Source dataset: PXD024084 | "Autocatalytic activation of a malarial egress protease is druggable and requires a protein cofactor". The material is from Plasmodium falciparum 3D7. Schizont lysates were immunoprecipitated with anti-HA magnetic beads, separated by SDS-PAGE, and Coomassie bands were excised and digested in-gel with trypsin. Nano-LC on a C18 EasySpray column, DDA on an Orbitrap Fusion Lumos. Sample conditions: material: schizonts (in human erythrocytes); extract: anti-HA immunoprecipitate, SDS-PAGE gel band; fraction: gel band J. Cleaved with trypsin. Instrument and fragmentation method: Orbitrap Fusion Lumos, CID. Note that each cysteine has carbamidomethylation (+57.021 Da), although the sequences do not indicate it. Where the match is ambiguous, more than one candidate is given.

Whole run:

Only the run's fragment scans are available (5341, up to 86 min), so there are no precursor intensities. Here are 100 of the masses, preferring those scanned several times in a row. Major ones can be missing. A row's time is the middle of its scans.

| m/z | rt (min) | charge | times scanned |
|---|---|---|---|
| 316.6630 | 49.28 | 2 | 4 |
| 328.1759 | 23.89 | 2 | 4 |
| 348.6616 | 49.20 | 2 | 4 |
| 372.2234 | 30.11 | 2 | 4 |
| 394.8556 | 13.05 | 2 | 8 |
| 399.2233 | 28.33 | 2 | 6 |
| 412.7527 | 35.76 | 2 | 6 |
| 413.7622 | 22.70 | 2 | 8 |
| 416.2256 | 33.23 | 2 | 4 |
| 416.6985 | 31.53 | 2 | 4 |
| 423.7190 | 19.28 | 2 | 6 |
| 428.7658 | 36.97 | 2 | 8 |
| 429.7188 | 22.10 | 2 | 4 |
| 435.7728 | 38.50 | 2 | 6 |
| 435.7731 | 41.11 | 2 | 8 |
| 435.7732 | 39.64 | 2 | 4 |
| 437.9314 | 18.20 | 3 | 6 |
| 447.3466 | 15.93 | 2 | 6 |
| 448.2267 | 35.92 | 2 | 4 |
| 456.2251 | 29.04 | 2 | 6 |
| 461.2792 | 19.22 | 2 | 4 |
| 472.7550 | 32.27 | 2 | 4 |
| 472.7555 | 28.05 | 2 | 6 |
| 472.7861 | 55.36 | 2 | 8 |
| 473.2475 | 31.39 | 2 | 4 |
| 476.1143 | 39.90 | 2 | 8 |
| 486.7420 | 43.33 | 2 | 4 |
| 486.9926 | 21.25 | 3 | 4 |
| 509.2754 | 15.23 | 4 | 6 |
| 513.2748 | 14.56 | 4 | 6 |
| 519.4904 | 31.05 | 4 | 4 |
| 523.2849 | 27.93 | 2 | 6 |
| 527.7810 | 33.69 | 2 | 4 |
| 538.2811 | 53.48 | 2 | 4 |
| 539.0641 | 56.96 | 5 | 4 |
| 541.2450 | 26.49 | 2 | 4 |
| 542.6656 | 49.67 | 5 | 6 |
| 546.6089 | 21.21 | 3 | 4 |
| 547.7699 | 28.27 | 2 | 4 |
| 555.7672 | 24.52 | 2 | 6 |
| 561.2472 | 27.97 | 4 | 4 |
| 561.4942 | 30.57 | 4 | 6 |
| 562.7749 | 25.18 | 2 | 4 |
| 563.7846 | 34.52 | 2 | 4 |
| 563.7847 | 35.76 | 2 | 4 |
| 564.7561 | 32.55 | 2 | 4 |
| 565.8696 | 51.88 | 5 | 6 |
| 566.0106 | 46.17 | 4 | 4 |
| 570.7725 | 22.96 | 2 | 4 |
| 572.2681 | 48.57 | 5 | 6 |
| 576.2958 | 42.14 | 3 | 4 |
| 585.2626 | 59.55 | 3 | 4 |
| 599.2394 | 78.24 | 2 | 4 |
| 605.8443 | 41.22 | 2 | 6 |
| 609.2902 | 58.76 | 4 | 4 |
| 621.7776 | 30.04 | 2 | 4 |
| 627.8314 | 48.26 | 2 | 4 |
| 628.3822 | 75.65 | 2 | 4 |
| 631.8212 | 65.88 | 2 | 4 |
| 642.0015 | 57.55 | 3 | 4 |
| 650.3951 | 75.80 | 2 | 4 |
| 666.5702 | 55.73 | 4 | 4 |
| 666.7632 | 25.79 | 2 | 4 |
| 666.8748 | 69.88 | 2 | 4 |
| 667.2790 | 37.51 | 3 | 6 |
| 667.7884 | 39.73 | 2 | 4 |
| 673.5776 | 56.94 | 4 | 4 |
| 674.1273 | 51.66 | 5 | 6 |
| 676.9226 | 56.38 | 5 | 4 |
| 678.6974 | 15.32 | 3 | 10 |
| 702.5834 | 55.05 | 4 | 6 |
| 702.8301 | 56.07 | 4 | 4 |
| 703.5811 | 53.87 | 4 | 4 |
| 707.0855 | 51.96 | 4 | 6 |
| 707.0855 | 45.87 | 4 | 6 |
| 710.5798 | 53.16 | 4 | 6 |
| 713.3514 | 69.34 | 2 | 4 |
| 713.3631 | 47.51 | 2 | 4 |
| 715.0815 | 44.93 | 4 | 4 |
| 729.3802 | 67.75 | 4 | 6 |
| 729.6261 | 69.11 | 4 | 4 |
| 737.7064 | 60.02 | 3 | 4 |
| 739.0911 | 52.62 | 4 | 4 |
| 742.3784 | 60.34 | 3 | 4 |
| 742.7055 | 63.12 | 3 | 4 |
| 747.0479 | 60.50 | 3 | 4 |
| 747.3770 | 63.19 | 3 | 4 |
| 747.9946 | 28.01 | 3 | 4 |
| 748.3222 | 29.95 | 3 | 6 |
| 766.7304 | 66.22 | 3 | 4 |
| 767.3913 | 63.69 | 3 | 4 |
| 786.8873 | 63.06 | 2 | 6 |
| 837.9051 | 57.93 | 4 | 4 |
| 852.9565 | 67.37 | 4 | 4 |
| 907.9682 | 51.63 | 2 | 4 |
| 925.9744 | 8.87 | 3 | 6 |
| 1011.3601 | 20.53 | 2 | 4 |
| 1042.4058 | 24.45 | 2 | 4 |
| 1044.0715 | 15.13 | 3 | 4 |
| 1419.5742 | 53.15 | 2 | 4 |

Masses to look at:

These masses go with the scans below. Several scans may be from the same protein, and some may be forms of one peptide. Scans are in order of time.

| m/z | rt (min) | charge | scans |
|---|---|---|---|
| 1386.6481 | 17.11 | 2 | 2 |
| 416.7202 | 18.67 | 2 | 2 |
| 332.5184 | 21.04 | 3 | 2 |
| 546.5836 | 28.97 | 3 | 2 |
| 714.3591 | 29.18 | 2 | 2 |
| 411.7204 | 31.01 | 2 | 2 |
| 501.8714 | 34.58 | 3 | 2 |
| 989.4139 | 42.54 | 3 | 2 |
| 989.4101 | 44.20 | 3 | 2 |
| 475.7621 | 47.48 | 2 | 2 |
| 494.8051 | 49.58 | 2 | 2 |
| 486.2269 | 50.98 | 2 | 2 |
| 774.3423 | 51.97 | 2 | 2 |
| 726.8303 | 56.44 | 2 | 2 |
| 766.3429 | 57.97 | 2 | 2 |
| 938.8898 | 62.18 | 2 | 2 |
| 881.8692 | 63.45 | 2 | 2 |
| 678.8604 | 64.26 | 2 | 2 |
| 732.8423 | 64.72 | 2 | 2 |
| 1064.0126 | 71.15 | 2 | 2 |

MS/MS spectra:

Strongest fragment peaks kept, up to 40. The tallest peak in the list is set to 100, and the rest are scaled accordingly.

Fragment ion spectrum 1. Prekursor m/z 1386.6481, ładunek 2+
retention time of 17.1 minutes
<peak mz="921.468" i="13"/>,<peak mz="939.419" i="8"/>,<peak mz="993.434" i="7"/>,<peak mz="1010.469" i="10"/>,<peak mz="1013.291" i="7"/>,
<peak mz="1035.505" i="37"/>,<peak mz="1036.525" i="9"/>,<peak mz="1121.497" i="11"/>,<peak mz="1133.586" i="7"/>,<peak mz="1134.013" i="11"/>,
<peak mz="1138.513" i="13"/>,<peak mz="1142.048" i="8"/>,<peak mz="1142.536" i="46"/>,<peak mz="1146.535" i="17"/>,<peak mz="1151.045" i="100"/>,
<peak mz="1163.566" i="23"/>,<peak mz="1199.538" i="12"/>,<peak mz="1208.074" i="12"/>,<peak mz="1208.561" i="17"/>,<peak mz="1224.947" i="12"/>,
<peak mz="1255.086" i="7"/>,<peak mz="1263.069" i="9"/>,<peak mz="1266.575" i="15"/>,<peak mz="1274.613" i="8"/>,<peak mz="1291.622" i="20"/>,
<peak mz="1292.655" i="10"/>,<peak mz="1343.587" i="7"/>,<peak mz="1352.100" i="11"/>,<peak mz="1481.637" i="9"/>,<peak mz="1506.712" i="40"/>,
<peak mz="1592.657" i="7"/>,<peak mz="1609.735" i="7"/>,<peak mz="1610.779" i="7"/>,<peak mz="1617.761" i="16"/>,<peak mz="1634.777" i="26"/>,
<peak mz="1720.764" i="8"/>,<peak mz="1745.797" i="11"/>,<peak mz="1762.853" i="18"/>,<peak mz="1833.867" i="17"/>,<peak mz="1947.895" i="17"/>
Proposed sequence: TQQNPQQNAQQNTQQNTQQQSTTK 90%
Protein: Skeleton-binding protein 1 (PF3D7_0501300, Q8I487)
Matched peaks: 1151.045: y20++; 1142.536: y20-NH3++; 1506.712: y13; 1035.505: y9; 1634.777: y14; 1163.566: y10; 1291.622: y11; 1762.853: y15; 1947.895: y17; 1833.867: y16; 1146.535: y10-NH3; 1617.761: y14-NH3; 1266.575: b11; 1138.513: b10; 921.468: y8; 1199.538: y21-NH3++; 1208.074: y21++; 1745.797: y15-NH3; 1121.497: b10-NH3; 1010.469: b9; 1263.069: y22-H2O++; 1274.613: y11-NH3; 939.419: b8; 1720.764: b15-NH3; 1142.048: y20-H2O++; 1609.735: b14; 993.434: b9-NH3

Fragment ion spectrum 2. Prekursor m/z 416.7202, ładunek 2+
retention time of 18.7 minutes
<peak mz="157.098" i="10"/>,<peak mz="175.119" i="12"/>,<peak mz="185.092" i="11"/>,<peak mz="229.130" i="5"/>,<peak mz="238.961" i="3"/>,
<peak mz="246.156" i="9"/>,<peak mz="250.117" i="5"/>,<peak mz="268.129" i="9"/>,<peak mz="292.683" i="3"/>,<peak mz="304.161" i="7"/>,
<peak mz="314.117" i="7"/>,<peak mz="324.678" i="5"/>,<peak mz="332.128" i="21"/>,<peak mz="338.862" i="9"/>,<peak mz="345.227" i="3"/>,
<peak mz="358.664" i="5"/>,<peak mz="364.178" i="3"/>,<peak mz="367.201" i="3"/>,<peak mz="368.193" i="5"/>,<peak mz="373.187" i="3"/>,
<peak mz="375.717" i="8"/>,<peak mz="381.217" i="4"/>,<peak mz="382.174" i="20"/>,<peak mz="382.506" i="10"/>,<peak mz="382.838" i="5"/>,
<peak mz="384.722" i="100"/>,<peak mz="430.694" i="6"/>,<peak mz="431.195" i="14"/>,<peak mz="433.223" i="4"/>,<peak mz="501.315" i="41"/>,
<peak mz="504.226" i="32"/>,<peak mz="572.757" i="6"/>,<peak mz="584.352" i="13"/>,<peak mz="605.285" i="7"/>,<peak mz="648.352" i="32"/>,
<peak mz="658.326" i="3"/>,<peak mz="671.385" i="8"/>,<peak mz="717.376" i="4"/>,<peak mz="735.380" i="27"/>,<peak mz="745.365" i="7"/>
Proposed sequence: PSM(ox)VGVAR 99%
Protein: Plasmepsin X (PMX, Q8IAS0)
Matched peaks: 384.722: precursor-CH4SO++; 501.315: y5; 648.352: y6; 735.380: y7; 332.128: b3; 431.195: b4; 584.352: y6-CH4SO; 175.119: y1; 185.092: b2; 157.098: a2; 268.129: b3-CH4SO; 246.156: y2; 671.385: y7-CH4SO; 314.117: b3-H2O; 324.678: y6++; 368.193: y7++; 229.130: y2-NH3; 717.376: y7-H2O; 345.227: y3; 367.201: b4-CH4SO; 658.326: b7

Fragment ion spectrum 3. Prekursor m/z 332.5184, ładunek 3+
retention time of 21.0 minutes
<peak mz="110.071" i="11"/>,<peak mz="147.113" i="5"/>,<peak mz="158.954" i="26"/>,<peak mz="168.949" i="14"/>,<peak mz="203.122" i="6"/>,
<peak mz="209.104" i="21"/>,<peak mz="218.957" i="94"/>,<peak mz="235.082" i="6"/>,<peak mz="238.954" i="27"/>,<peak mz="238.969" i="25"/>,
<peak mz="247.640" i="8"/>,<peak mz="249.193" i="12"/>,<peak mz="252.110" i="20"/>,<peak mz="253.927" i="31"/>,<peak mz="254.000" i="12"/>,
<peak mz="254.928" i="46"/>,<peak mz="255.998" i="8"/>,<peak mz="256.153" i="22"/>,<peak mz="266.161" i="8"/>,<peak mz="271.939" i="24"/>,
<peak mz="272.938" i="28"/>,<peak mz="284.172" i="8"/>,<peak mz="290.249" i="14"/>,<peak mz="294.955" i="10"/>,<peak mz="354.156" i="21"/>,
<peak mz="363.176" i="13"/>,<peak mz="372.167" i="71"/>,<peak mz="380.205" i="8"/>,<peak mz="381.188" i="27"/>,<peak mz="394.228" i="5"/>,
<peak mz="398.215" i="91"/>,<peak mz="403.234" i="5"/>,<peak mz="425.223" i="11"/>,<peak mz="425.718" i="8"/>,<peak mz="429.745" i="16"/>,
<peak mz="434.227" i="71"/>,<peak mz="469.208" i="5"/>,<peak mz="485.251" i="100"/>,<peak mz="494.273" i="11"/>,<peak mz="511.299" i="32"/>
Proposed sequence: HAYLLNHK 99%
Protein: Membrane associated histidine-rich protein 1 (PF3D7_1370300, C0H5L9)
Matched peaks: 485.251: b4; 398.215: y3; 372.167: b3; 511.299: y4; 381.188: y3-NH3; 256.153: y4++; 209.104: b2; 354.156: b3-H2O; 252.110: int NH; 429.745: y7++; 110.071: immonium H; 425.223: b7++; 494.273: y4-NH3; 284.172: y2; 266.161: y2-H2O; 247.640: y4-NH3++; 380.205: y3-H2O; 394.228: y6++; 147.113: y1

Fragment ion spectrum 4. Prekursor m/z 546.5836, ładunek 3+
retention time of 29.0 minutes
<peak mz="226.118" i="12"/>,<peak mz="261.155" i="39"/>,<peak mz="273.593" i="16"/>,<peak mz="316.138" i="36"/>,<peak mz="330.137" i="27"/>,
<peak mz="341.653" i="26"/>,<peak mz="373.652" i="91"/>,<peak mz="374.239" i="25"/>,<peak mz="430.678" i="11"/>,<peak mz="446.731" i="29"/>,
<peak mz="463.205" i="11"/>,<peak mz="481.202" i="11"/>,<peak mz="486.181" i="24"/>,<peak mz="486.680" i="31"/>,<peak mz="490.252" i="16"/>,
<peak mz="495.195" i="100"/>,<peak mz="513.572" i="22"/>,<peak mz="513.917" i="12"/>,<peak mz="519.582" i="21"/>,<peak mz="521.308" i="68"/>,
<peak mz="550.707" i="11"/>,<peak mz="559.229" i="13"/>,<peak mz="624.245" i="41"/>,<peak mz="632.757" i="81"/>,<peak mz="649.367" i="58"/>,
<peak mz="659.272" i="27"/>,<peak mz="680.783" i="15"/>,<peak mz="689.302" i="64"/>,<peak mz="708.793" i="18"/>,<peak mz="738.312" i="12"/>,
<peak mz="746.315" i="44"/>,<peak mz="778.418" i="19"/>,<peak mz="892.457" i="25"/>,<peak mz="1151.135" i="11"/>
Proposed sequence: NHM(ox)M(ox)LSNEQFINK 95%
Protein: Merozoite surface protein MSA180 (PF3D7_1014100, Q8IJQ4)
Matched peaks: 495.195: b8++; 373.652: b6++; 632.757: b10++; 521.308: y4; 689.302: b11++; 649.367: y5; 746.315: b12++; 624.245: b10-NH3++; 261.155: y2; 486.680: b8-NH3++; 446.731: y7++; 659.272: b5; 330.137: b5++; 892.457: y7; 374.239: y3; 486.181: b8-H2O++; 778.418: y6; 273.593: b4++; 490.252: y8++; 680.783: b11-NH3++; 559.229: b9++; 430.678: b7++; 550.707: b9-NH3++

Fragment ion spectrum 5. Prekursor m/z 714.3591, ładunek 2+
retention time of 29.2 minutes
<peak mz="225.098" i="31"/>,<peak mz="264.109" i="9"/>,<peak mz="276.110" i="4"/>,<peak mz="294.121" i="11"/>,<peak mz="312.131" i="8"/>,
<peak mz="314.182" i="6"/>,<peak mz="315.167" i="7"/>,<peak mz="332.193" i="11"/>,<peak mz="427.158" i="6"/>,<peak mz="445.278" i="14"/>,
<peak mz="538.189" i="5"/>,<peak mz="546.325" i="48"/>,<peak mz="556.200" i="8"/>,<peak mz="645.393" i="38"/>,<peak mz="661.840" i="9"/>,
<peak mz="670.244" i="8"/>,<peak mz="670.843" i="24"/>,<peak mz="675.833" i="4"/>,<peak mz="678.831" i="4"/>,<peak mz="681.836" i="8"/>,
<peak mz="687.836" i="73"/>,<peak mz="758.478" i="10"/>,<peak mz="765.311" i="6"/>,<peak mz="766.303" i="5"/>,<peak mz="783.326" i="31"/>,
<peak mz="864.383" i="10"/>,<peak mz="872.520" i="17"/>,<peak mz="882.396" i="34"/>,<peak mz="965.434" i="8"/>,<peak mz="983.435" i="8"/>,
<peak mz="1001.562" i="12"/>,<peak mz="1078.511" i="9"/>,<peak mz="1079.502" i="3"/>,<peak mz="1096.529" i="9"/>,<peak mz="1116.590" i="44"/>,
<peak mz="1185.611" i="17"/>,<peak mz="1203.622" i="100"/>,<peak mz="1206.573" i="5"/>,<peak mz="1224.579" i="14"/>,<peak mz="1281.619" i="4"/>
Proposed sequence: SHSDENIVTLQGK 99%
Protein: Serine-repeat antigen protein 6 (SERA6, Q9TY96)
Matched peaks: 1203.622: y11; 546.325: y5; 1116.590: y10; 645.393: y6; 882.396: b8; 225.098: b2; 783.326: b7; 670.843: y12++; 872.520: y8; 1185.611: y11-H2O; 1224.579: b11; 445.278: y4; 1001.562: y9; 332.193: y3; 294.121: b3-H2O; 864.383: b8-H2O; 758.478: y7; 1078.511: b10-H2O; 1096.529: b10; 661.840: y12-H2O++; 670.244: b6; 965.434: b9-H2O; 556.200: b5; 983.435: b9; 312.131: b3; 315.167: y3-NH3; 427.158: b4; 765.311: b7-H2O; 314.182: y3-H2O; 766.303: b7-NH3; 1206.573: b11-H2O; 538.189: b5-H2O; 1281.619: b12; 1079.502: b10-NH3

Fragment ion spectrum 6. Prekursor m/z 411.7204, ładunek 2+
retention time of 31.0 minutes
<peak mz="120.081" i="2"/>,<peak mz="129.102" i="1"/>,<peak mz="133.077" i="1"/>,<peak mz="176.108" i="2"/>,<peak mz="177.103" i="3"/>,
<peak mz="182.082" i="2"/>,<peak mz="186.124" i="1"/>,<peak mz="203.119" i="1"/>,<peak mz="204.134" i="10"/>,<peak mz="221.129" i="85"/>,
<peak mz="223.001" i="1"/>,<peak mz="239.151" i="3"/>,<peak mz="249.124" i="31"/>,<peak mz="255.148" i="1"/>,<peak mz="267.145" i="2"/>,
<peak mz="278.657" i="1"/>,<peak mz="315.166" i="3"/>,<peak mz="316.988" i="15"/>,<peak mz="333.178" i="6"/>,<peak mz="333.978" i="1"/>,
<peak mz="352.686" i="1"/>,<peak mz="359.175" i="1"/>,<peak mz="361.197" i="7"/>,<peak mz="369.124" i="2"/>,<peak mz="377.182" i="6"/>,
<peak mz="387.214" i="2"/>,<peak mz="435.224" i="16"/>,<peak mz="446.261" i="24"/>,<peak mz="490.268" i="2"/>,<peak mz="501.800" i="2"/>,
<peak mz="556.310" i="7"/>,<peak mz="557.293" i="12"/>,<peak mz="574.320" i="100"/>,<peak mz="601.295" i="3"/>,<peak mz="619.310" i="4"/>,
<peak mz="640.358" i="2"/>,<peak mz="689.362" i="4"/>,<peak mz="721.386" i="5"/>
Proposed sequence: TFQLEGK 99%
Protein: Rhoptry-associated protein 3 (PF3D7_0501500, Q8I485)
Matched peaks: 574.320: y5; 221.129: a2; 249.124: b2; 446.261: y4; 557.293: y5-NH3; 204.134: y2; 361.197: y6++; 556.310: y5-H2O; 377.182: b3; 333.178: y3; 721.386: y6; 619.310: b5; 315.166: y3-H2O; 601.295: b5-H2O; 490.268: b4; 120.081: immonium F; 352.686: y6-NH3++; 359.175: b3-H2O; 278.657: y5-H2O++; 129.102: y1-H2O; 186.124: y2-H2O

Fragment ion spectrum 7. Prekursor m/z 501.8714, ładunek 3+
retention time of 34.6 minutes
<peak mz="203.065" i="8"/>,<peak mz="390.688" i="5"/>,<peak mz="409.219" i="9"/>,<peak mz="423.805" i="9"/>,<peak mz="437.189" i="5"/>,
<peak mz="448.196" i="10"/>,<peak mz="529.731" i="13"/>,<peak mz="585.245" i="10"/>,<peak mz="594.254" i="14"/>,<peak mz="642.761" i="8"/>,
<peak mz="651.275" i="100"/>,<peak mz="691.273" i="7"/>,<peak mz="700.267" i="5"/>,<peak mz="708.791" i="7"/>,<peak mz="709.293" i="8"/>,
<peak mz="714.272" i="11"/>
Proposed sequence: SDNEYDHYGFEK 99%
Protein: GTPase-activating protein, putative (PF3D7_1114200, Q8IIL9)
Matched peaks: 651.275: y10++; 594.254: y9++; 529.731: y8++; 585.245: y9-H2O++; 448.196: y7++; 203.065: b2; 709.293: y11++ 13C; 642.761: y10-NH3++; 708.791: y11++; 390.688: y6++; 700.267: y11-NH3++

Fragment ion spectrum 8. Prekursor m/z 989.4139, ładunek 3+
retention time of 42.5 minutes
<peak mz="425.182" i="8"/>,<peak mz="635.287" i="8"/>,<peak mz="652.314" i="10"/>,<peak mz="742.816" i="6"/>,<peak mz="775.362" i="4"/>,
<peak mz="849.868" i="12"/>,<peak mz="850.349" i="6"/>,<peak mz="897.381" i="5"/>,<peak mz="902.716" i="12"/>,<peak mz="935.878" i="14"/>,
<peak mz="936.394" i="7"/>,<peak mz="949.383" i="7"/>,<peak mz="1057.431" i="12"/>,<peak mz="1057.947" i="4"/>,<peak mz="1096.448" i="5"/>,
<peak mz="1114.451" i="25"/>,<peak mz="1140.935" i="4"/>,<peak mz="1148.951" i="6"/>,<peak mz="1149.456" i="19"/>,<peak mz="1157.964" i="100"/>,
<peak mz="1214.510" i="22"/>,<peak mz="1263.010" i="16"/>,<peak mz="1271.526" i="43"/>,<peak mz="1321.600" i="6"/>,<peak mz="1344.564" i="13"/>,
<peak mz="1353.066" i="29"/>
Proposed sequence: NFYNISNENGDNTFNNNNNNM(ox)DN(deam)KK 10% or NFYNISNENGDN(deam)TFNNNNNNM(ox)DNKK 10% or NFYNISNENGDNTFNNNNNN(deam)M(ox)DNKK 10% or NFYNISNENGDNTFNNNNN(deam)NM(ox)DNKK 10% or other 60%
Same sequence; the site is what is uncertain.
Protein: Merozoite surface protein MSA180 (PF3D7_1014100, Q8IJQ4), if the peptide is right
Matched peaks (best match): 1157.964: y20++; 1271.526: y22++; 1353.066: y23++; 1114.451: y19++; 1214.510: y21++; 1149.456: y20-NH3++; 1263.010: y22-NH3++; 935.878: y16++; 1344.564: y23-NH3++; 1057.431: y18++; 849.868: y14++; 652.314: b5; 635.287: b5-NH3; 425.182: b3; 1148.951: y20-H2O++

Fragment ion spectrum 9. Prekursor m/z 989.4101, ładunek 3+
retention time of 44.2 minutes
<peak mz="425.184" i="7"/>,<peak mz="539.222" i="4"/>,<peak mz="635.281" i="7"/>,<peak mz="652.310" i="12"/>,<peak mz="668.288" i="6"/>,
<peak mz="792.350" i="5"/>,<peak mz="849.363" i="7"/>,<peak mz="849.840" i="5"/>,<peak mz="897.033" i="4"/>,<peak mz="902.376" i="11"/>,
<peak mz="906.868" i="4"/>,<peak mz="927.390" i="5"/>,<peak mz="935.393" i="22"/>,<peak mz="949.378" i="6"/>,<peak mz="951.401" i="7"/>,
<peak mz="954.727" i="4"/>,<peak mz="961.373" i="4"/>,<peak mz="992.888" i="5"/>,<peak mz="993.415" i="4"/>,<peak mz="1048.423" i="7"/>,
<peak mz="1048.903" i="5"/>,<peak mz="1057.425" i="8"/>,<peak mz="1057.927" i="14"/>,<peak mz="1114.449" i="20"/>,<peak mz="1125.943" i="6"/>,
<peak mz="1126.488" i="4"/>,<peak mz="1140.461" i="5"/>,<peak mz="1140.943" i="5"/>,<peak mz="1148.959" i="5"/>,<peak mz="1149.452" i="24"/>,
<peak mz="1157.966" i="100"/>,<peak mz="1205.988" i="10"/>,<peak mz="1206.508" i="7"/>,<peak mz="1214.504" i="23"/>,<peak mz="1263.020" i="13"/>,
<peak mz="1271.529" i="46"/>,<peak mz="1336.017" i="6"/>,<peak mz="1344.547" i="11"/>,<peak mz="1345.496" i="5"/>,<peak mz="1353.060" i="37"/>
Proposed sequence: NFYNISNEN(deam)GDNTFNNNNNNM(ox)DNKK 95%
Protein: Merozoite surface protein MSA180 (PF3D7_1014100, Q8IJQ4)
Matched peaks: 1157.966: y20++; 1271.529: y22++; 1353.060: y23++; 1149.452: y20-NH3++; 1214.504: y21++; 935.393: y16++; 1114.449: y19++; 1057.927: y18++ 13C; 1263.020: y22-NH3++; 652.310: b5; 902.376: y23+++; 1344.547: y23-NH3++; 1205.988: y21-NH3++; 1057.425: y18++; 849.363: y14++; 1048.423: y18-H2O++; 951.401: y24+++; 425.184: b3; 635.281: b5-NH3; 668.288: y11++; 1148.959: y20-H2O++; 792.350: y13++; 1048.903: y18-NH3++; 539.222: b4

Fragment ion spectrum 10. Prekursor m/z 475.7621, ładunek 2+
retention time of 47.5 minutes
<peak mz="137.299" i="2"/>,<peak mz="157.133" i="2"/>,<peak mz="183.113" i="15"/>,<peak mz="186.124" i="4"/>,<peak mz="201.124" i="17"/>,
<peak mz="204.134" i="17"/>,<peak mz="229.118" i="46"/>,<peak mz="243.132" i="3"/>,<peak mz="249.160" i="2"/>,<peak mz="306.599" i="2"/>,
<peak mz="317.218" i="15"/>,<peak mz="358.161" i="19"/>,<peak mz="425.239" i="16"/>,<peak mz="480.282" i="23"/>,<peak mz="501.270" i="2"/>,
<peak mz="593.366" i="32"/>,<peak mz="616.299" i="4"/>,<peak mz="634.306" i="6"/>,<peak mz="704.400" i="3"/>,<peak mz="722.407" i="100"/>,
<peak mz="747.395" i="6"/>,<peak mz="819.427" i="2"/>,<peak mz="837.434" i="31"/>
Proposed sequence: LDELYIGK 99%
Protein: Plasmepsin X (PMX, Q8IAS0)
Matched peaks: 722.407: y6; 229.118: b2; 593.366: y5; 837.434: y7; 480.282: y4; 358.161: b3; 204.134: y2; 201.124: a2; 317.218: y3; 747.395: b6; 634.306: b5; 186.124: y2-H2O; 616.299: b5-H2O; 704.400: y6-H2O; 243.132: int EL; 819.427: y7-H2O

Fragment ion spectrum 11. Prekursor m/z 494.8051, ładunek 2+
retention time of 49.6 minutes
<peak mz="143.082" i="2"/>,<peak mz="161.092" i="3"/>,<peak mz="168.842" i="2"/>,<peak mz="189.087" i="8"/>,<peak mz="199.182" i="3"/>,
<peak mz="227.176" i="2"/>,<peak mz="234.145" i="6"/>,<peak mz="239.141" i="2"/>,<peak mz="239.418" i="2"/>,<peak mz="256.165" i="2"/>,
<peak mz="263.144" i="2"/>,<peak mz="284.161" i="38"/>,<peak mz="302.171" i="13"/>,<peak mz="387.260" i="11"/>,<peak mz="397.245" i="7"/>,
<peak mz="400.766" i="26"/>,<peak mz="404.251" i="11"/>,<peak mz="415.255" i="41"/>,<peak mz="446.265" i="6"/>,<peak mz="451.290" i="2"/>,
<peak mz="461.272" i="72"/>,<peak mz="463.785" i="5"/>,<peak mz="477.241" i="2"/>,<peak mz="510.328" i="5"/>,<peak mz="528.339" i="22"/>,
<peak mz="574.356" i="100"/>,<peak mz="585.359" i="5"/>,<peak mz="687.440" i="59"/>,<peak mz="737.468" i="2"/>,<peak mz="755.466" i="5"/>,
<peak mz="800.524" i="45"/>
Proposed sequence: STLIIGGISK 99%
Protein: Plasmepsin X (PMX, Q8IAS0)
Matched peaks: 574.356: y6; 461.272: y5; 687.440: y7; 800.524: y8; 415.255: b4; 284.161: b3-H2O; 400.766: y8++; 528.339: b5; 302.171: b3; 387.260: a4; 404.251: y4; 189.087: b2; 397.245: b4-H2O; 234.145: y2; 755.466: b8; 585.359: b6; 510.328: b5-H2O; 199.182: int LI-CO; 161.092: a2; 227.176: int LI; 451.290: y9++

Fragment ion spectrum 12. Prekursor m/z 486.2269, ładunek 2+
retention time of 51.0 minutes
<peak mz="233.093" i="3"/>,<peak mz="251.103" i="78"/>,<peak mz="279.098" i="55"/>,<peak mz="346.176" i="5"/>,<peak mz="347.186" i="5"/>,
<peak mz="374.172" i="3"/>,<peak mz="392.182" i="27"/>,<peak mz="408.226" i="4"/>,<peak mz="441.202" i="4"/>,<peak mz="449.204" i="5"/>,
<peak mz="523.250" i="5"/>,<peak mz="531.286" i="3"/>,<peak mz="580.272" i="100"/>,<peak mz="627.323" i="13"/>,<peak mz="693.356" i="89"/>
Proposed sequence: DYLGDFNK 95%
Protein: Rhoptry-associated protein 2 (PF3D7_0501600, Q8I484)
Matched peaks: 580.272: y5; 693.356: y6; 251.103: a2; 279.098: b2; 392.182: b3; 523.250: y4; 449.204: b4; 347.186: y6++; 408.226: y3; 374.172: b3-H2O

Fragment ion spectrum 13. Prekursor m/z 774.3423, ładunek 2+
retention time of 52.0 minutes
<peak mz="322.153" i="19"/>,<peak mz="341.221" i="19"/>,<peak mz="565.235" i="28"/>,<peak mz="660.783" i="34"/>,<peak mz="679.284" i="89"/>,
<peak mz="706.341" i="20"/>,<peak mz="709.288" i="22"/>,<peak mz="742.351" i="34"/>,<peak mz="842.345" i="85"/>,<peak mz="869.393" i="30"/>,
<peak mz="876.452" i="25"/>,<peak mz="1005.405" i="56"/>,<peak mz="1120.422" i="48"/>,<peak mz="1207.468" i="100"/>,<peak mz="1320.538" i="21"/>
Proposed sequence: INISDYYNNEM(ox)R 99%
Protein: GTPase-activating protein, putative (PF3D7_1114200, Q8IIL9)
Matched peaks: 1207.468: y9; 679.284: y5; 842.345: y6; 1005.405: y7; 1120.422: y8; 660.783: y10++; 869.393: b7; 565.235: y4; 709.288: y11-NH3++; 1320.538: y10; 706.341: b6; 341.221: b3; 322.153: y2

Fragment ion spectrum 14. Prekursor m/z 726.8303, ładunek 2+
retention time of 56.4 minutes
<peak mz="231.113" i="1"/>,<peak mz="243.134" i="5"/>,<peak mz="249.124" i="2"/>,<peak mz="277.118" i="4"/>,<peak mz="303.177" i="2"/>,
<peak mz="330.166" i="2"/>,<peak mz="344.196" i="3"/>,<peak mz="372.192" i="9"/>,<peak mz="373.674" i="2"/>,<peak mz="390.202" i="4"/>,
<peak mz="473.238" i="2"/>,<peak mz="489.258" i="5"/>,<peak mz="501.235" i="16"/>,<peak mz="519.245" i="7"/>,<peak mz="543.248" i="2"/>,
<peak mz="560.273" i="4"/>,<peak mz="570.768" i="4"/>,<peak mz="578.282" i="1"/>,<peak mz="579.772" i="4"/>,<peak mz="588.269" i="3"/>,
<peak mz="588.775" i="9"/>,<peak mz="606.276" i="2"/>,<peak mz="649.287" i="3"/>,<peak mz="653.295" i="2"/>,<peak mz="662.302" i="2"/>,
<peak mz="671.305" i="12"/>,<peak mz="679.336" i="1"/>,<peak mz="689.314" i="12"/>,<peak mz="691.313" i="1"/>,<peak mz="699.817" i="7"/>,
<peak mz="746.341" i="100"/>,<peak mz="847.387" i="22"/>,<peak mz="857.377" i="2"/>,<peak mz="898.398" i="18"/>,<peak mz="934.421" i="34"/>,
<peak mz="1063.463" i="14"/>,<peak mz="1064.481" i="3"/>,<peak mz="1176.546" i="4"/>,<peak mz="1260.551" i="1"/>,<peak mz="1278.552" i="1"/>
Proposed sequence: EFLESTPCWQR 99%
Protein: Skeleton-binding protein 1 (PF3D7_0501300, Q8I487)
Matched peaks: 746.341: y5; 934.421: y7; 847.387: y6; 501.235: b4-H2O; 1063.463: y8; 689.314: b6-H2O; 372.192: b3-H2O; 588.775: y9++; 519.245: b4; 243.134: int LE; 489.258: y3; 579.772: y9-H2O++; 277.118: b2; 390.202: b3; 1176.546: y9; 588.269: b5-H2O; 649.287: y4; 606.276: b5; 303.177: y2; 373.674: y5++; 249.124: a2; 330.166: int LES; 1278.552: b10; 578.282: a5

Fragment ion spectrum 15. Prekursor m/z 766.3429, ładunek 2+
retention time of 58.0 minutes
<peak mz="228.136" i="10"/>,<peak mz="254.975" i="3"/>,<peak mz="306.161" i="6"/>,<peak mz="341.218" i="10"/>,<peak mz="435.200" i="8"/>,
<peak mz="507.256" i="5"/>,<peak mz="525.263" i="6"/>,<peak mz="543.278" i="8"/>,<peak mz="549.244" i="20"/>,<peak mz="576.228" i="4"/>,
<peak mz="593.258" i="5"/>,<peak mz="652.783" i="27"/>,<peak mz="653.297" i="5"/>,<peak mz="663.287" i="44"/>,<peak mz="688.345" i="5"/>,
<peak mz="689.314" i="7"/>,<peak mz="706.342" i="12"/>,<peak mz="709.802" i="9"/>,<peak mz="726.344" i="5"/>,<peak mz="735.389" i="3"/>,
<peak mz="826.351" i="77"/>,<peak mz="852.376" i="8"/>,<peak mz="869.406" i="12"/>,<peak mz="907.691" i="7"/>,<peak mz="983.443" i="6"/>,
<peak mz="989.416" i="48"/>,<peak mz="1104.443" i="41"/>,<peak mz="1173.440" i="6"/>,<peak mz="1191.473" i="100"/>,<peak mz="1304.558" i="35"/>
Against scan 13, this peptide measures about 16.00 Da lighter. Recurring here: scan 13's b3, b6 and b7. Shifted by that mass: that scan's y2 to 306.161, y4 to 549.244, y5 to 663.287, y6 to 826.351, y7 to 989.416.
Proposed sequence: INISDYYNNEMR 99%
Protein: GTPase-activating protein, putative (PF3D7_1114200, Q8IIL9)
Matched peaks: 1191.473: y9; 826.351: y6; 989.416: y7; 663.287: y5; 1104.443: y8; 1304.558: y10; 652.783: y10++; 549.244: y4; 869.406: b7; 706.342: b6; 341.218: b3; 228.136: b2; 709.802: y11++; 435.200: y3; 852.376: b7-NH3; 543.278: b5; 689.314: b6-NH3; 306.161: y2; 525.263: b5-H2O; 983.443: b8

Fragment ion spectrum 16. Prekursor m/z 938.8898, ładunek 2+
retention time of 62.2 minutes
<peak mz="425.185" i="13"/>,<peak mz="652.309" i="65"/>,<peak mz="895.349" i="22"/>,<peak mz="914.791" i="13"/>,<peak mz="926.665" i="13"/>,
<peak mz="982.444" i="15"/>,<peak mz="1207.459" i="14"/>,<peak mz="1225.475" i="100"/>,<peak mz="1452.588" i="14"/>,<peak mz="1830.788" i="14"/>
Proposed sequence: NFYNISNENGDNTFNN 60% or other 40%
Protein: Merozoite surface protein MSA180 (PF3D7_1014100, Q8IJQ4), if the peptide is right
Matched peaks: 1225.475: y11; 652.309: b5; 895.349: y8; 982.444: b8; 1207.459: y11-H2O; 1452.588: y13; 425.185: b3

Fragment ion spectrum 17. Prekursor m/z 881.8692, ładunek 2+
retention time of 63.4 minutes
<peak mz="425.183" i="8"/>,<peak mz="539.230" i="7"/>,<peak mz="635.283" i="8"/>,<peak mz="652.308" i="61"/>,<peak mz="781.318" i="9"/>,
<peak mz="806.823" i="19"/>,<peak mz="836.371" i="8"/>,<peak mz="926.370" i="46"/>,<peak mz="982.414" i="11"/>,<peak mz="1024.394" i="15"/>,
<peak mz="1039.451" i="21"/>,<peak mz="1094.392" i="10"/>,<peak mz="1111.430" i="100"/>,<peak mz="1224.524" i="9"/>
Against scan 9, this peptide measures about 1203.48 Da lighter. Shared peaks include scan 9's b3, b4 and b5.
Proposed sequence: NFYNISNENGDNTFN 90%
Protein: Merozoite surface protein MSA180 (PF3D7_1014100, Q8IJQ4)
Matched peaks: 1111.430: y10; 652.308: b5; 1024.394: y9; 982.414: b8; 1094.392: y10-NH3; 781.318: y7; 1224.524: y11; 635.283: b5-NH3; 836.371: b7-NH3; 425.183: b3; 539.230: b4

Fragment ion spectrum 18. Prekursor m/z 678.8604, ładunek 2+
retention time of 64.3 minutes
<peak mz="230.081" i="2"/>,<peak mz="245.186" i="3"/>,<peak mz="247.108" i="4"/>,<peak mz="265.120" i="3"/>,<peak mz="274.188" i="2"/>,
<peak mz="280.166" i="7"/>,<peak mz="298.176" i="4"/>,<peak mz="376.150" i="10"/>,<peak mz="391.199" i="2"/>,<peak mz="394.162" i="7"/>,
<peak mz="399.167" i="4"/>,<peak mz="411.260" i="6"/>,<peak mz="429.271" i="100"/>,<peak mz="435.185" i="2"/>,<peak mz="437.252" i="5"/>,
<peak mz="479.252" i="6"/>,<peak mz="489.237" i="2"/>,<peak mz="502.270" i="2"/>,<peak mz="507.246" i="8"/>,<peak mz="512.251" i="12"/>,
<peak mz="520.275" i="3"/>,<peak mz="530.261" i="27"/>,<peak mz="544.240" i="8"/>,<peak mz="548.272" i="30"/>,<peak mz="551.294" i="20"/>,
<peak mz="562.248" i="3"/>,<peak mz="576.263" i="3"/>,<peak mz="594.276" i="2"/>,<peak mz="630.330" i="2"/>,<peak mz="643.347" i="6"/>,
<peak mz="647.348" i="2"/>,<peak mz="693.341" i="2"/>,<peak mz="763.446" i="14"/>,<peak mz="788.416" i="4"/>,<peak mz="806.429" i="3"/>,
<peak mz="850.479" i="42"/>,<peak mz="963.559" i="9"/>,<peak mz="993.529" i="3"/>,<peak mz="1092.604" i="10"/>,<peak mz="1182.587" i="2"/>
Proposed sequence: YTEISVLNYVR 99%
Protein: Rhoptry-associated protein 2 (PF3D7_0501600, Q8I484)
Matched peaks: 850.479: y7; 551.294: y4; 763.446: y6; 1092.604: y9; 376.150: b3-H2O; 963.559: y8; 507.246: b4; 394.162: b3; 479.252: a4; 437.252: y3; 788.416: b7-H2O; 247.108: b2-H2O; 265.120: b2; 576.263: b5-H2O; 806.429: b7; 274.188: y2; 647.348: y5-NH3; 594.276: b5; 489.237: b4-H2O; 1182.587: b10; 391.199: int LNY; 693.341: b6

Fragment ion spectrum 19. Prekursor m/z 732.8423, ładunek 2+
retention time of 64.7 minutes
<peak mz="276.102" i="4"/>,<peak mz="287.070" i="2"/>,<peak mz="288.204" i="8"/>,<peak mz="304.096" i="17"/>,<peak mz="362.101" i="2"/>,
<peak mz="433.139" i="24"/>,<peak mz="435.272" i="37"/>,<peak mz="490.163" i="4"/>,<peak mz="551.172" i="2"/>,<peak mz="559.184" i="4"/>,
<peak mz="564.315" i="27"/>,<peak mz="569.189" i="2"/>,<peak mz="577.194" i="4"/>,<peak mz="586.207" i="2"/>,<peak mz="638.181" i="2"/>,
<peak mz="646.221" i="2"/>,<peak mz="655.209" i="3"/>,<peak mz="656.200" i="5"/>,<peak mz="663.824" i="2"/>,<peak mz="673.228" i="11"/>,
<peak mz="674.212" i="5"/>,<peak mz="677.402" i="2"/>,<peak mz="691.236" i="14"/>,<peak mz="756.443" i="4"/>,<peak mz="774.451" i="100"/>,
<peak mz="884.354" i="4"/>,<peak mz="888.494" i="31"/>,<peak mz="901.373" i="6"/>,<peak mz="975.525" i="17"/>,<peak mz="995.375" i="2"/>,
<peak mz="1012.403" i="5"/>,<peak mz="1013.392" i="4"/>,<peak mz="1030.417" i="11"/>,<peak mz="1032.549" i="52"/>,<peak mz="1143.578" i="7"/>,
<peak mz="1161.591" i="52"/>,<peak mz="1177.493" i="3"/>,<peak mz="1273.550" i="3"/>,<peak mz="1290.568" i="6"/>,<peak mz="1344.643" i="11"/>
Proposed sequence: CE(me)EGSNPLEFLR 90%
Protein: Serine-repeat antigen protein 6 (SERA6, Q9TY96)
Matched peaks: 774.451: y6; 1161.591: y10; 1032.549: y9; 435.272: y3; 888.494: y7; 564.315: y4; 433.139: b3; 975.525: y8; 304.096: b2; 691.236: b6; 673.228: b6-H2O; 1030.417: b9; 288.204: y2; 1143.578: y10-H2O; 901.373: b8; 1290.568: b11; 674.212: b6-NH3; 1012.403: b9-H2O; 276.102: a2; 1013.392: b9-NH3; 559.184: b5-H2O; 756.443: y6-H2O; 577.194: b5; 490.163: b4; 884.354: b8-NH3; 1177.493: b10; 1273.550: b11-NH3; 677.402: y5

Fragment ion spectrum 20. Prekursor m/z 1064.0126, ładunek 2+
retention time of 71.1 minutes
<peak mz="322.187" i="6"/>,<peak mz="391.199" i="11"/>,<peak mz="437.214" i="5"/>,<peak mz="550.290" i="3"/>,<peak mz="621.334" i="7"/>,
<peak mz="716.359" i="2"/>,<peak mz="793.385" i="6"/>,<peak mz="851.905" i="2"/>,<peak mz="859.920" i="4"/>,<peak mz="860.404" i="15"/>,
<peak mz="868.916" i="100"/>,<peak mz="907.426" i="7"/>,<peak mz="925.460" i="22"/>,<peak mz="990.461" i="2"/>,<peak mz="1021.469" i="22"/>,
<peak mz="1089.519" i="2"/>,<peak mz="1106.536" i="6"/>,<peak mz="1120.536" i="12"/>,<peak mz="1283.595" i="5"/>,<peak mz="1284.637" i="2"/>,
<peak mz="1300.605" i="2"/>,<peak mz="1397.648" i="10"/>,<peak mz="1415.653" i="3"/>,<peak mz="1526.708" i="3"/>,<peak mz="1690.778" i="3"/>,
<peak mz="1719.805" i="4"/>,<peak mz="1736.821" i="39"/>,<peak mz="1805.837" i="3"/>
Proposed sequence: NYIPLENYVNNGDALDFR 99%
Protein: Merozoite surface protein MSA180 (PF3D7_1014100, Q8IJQ4)
Matched peaks: 868.916: y15++; 1736.821: y15; 1021.469: y9; 925.460: y16++; 860.404: y15-NH3++; 1120.536: y10; 391.199: b3; 1397.648: y12; 621.334: y5; 907.426: y8; 793.385: y7; 322.187: y2; 1283.595: y11; 437.214: y3; 1719.805: y15-NH3; 859.920: y15-H2O++; 1805.837: b16; 550.290: y4; 990.461: b8-NH3; 1089.519: b9-NH3; 716.359: int PLENYV

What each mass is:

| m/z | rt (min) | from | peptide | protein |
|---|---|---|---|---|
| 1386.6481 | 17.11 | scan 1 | TQQNPQQNAQQNTQQNTQQQSTTK | Skeleton-binding protein 1 (Q8I487) |
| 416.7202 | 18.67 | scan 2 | PSM(ox)VGVAR | PMX |
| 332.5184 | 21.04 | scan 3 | HAYLLNHK | Membrane associated histidine-rich protein 1 (C0H5L9) |
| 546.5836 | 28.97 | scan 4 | NHM(ox)M(ox)LSNEQFINK | Merozoite surface protein MSA180 (Q8IJQ4) |
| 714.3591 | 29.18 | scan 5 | SHSDENIVTLQGK | SERA6 |
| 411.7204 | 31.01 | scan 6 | TFQLEGK | Rhoptry-associated protein 3 (Q8I485) |
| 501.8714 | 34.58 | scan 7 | SDNEYDHYGFEK | GTPase-activating protein, putative (Q8IIL9) |
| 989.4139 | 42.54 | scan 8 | NFYNISNENGDNTFNNNNNNM(ox)DN(deam)KK (only a guess) | Merozoite surface protein MSA180 (Q8IJQ4), if the peptide is right |
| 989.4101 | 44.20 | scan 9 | NFYNISNEN(deam)GDNTFNNNNNNM(ox)DNKK | Merozoite surface protein MSA180 (Q8IJQ4) |
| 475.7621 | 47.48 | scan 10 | LDELYIGK | PMX |
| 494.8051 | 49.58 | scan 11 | STLIIGGISK | PMX |
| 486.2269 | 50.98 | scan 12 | DYLGDFNK | Rhoptry-associated protein 2 (Q8I484) |
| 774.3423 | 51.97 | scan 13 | INISDYYNNEM(ox)R | GTPase-activating protein, putative (Q8IIL9) |
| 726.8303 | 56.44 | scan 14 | EFLESTPCWQR | Skeleton-binding protein 1 (Q8I487) |
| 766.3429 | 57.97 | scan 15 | INISDYYNNEMR | GTPase-activating protein, putative (Q8IIL9) |
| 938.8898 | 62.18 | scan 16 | NFYNISNENGDNTFNN (uncertain) | Merozoite surface protein MSA180 (Q8IJQ4), if the peptide is right |
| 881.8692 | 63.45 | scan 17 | NFYNISNENGDNTFN | Merozoite surface protein MSA180 (Q8IJQ4) |
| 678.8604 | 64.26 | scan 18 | YTEISVLNYVR | Rhoptry-associated protein 2 (Q8I484) |
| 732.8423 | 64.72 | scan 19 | CE(me)EGSNPLEFLR | SERA6 |
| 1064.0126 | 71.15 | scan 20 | NYIPLENYVNNGDALDFR | Merozoite surface protein MSA180 (Q8IJQ4) |

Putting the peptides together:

- Scans 1 and 14: 2 peptides of Skeleton-binding protein 1 (PF3D7_0501300, Q8I487). These scans cover residues 162-172 and 304-327 of its 337 residues.
- Scans 2, 10 and 11: 3 peptides of Plasmepsin X (PMX, Q8IAS0). These scans cover residues 405-414, 436-443 and 561-568 of its 573 residues.
- Scans 4, 9, 17 and 20: 4 peptides of Merozoite surface protein MSA180 (PF3D7_1014100, Q8IJQ4). These scans cover residues 807-831, 1221-1233 and 1436-1453 of its 1455 residues. Scans 8 and 16 may belong here too.
- Scans 5 and 19: 2 peptides of Serine-repeat antigen protein 6 (SERA6, Q9TY96). These scans cover residues 456-468 and 684-695 of its 1031 residues.
- Scans 7, 13 and 15: 2 peptides of GTPase-activating protein, putative (PF3D7_1114200, Q8IIL9). These scans cover residues 41-52 and 222-233 of its 373 residues.
- Scans 12 and 18: 2 peptides of Rhoptry-associated protein 2 (PF3D7_0501600, Q8I484). These scans cover residues 199-217 of its 398 residues.